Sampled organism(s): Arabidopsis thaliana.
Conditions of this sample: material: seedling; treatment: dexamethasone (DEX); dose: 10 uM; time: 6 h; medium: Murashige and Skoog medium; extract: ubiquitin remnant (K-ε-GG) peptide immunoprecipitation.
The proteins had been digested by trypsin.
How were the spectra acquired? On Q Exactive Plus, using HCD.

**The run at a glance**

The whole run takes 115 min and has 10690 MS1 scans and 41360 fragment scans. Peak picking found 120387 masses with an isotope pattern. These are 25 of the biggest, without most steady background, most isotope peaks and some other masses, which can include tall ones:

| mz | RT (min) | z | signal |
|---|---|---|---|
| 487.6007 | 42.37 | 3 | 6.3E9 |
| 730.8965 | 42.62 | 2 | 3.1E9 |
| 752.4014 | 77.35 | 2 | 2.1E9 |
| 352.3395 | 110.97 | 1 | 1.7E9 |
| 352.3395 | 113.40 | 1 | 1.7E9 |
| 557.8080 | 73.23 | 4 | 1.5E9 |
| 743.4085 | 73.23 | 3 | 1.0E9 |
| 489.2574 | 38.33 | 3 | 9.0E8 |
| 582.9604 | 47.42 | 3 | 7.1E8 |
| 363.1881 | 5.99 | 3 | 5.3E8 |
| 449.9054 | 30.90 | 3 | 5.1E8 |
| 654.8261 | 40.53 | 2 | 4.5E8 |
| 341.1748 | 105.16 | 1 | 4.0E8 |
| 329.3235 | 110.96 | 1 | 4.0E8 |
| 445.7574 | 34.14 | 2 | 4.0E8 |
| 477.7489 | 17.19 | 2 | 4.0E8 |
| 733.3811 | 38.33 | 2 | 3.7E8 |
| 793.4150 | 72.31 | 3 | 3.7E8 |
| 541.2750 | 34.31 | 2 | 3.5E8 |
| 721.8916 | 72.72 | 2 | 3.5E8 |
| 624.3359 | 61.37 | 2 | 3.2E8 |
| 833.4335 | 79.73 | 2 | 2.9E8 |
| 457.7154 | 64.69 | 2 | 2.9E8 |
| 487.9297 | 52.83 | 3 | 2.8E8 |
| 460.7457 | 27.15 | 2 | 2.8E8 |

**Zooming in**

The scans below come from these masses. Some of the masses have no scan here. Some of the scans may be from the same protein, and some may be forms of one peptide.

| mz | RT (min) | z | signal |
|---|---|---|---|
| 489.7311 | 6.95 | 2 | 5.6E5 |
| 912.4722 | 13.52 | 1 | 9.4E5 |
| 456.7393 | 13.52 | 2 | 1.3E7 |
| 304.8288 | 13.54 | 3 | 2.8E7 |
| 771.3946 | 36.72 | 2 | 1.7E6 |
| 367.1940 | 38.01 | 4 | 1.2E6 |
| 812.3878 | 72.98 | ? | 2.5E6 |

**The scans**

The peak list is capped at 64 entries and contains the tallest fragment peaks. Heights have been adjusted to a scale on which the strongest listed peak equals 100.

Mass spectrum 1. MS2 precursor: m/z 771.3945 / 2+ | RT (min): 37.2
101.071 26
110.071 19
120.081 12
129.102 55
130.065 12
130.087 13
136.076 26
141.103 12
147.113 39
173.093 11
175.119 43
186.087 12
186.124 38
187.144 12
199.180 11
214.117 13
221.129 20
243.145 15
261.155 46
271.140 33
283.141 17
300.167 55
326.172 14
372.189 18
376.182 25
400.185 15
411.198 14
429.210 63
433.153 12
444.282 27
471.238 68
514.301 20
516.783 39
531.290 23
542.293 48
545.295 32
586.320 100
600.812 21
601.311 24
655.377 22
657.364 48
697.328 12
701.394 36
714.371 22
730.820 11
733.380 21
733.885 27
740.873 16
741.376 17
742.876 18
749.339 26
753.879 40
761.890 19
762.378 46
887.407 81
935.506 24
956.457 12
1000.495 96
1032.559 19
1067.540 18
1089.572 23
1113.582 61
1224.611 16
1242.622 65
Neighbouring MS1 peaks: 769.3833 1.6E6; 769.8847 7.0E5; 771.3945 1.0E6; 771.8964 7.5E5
Sequence: GK[+114.0429]EIIDDAPIDNK
Assignment confidence: 99%
What each peak is:
y1: 147.113
y2: 261.155
y3: 376.182
y5: 586.320
y8: 887.407
y9: 1000.495
y10: 1113.582
y11: 1242.622
b2: 300.167
b3: 429.210
b4: 542.293
b5: 655.377
y1-H2O: 129.102
y1-NH3: 130.087
y2-H2O: 243.145
y11-H2O: 1224.611
y12-H2O++: 733.885
b2-NH3: 283.141
b3-H2O: 411.198
a4: 514.301
int. PID: 326.172
int. K[+114.0429]E: 372.189

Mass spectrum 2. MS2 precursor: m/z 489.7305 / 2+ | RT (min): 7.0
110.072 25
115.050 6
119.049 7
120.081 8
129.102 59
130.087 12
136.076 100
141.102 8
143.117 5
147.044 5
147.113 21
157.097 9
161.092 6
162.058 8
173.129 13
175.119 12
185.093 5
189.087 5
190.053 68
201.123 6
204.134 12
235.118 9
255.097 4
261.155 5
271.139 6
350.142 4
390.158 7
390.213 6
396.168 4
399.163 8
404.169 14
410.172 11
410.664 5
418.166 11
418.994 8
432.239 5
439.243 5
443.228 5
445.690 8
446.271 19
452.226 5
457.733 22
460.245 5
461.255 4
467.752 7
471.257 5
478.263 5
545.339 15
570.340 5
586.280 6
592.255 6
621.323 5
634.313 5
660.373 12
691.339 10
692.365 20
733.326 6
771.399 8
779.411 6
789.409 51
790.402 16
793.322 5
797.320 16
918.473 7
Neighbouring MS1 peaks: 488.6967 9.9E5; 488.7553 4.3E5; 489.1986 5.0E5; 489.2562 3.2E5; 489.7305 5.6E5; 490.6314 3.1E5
Sequence: [+42.0106]-M[+15.9949]EDVK[+114.0429]GK
Assignment confidence: 99%
What each peak is:
y1: 147.113
y2: 204.134
y3: 446.271
y4: 545.339
y5: 660.373
y6: 789.409
b1: 190.053
y1-H2O: 129.102
y1-NH3: 130.087
y6-H2O: 771.399
b2-CH4SO: 255.097
a1: 162.058
precursor-CH4SO++: 457.733
int. EDVK[+114.0429]: 586.280

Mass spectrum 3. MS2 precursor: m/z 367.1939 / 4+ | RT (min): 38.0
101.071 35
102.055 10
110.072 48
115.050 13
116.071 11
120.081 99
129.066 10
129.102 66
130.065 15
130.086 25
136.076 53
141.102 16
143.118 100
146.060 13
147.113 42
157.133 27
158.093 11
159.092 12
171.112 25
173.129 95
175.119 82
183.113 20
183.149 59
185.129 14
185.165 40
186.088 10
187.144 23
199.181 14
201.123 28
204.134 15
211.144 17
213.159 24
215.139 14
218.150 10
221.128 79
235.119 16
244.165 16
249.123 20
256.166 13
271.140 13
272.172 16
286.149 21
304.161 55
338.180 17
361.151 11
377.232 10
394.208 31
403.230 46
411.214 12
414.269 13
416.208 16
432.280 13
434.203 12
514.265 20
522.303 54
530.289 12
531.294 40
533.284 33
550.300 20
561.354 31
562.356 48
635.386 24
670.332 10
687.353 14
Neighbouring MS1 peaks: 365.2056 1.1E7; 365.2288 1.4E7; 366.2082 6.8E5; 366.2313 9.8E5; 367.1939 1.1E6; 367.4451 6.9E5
Sequence: TFQGPPHGIQVER
Assignment confidence: 99%
What each peak is:
y1: 175.119
y2: 304.161
y3: 403.230
y4: 531.294
b2: 249.123
b4: 434.203
y1-NH3: 158.093
y2-H2O: 286.149
y4-NH3: 514.265
y7-NH3++: 411.214
a2: 221.128
int. PHGIQ: 533.284
immonium Q: 101.071
immonium E: 102.055
immonium H: 110.072
immonium F: 120.081

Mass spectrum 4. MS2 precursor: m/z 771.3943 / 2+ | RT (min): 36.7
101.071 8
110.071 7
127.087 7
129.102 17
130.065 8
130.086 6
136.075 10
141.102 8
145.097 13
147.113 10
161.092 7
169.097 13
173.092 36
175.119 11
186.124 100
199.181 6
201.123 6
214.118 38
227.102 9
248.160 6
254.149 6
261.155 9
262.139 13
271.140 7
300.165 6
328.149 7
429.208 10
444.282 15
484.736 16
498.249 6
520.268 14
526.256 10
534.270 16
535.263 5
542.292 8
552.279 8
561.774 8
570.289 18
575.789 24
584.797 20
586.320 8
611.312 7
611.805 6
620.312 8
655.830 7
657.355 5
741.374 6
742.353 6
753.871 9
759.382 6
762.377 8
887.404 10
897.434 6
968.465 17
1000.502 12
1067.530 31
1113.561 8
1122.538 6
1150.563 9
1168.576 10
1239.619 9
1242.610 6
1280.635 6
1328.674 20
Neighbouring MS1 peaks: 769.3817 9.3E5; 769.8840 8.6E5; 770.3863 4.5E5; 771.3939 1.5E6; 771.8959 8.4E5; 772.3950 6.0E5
The same precursor as scan 1. Shared peaks include scan 1's b4, y1, y2, y5, y8, y9, y10 and y11.
Sequence: GK[+114.0429]EIIDDAPIDNK
Assignment confidence: 90%
What each peak is:
y1: 147.113
y2: 261.155
y5: 586.320
y6: 657.355
y8: 887.404
y9: 1000.502
y10: 1113.561
y11: 1242.610
b2: 300.165
b3: 429.208
b4: 542.292
y1-H2O: 129.102
y1-NH3: 130.086
precursor-H2O++: 762.377

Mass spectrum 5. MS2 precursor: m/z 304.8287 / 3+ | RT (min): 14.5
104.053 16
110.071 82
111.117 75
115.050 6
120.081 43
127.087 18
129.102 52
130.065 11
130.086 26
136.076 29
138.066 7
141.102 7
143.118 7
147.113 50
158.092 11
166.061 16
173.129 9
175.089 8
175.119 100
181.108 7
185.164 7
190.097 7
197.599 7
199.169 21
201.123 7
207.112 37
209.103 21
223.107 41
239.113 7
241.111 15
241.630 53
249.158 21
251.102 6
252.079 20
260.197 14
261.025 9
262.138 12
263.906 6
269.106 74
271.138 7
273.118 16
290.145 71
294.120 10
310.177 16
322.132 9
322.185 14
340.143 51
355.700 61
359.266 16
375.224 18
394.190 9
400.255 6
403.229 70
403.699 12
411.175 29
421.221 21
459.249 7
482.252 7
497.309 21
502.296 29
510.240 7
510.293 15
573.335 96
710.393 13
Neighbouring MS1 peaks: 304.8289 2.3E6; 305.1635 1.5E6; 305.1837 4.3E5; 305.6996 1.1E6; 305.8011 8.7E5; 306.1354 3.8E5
Sequence: AMHAVIDR
Assignment confidence: 99%
What each peak is:
y1: 175.119
y2: 290.145
y3: 403.229
y4: 502.296
y5: 573.335
y6: 710.393
y6++: 355.700
y7++: 421.221
b3: 340.143
b4: 411.175
y1-NH3: 158.092
y2-NH3: 273.118
b3-H2O: 322.132
a2: 175.089
int. HA-CO: 181.108
int. HA: 209.103
int. MH-CO: 241.111
int. MH: 269.106
immonium M: 104.053
immonium H: 110.071

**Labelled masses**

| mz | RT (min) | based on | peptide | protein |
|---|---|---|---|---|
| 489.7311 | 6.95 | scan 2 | [+42.0106]-M[+15.9949]EDVK[+114.0429]GK | hypothetical protein (A0A7G2E7P8) |
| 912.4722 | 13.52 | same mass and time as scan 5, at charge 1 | AMHAVIDR | rbcL |
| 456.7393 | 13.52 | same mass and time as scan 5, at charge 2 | AMHAVIDR | rbcL |
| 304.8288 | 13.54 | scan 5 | AMHAVIDR | rbcL |
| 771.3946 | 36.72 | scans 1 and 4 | GK[+114.0429]EIIDDAPIDNK | hypothetical protein (A0A7G2E7P8) |
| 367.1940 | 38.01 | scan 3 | TFQGPPHGIQVER | rbcL |
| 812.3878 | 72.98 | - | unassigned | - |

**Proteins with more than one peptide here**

- Scans 1, 2 and 4: 2 peptides of hypothetical protein (AT9943_LOCUS5059, A0A7G2E7P8). These scans cover residues 513-530 of its 649 residues.
- Scans 3 and 5: 2 peptides of Ribulose bisphosphate carboxylase large chain (rbcL, O03042). These scans cover residues 147-159 and 296-303 of its 479 residues.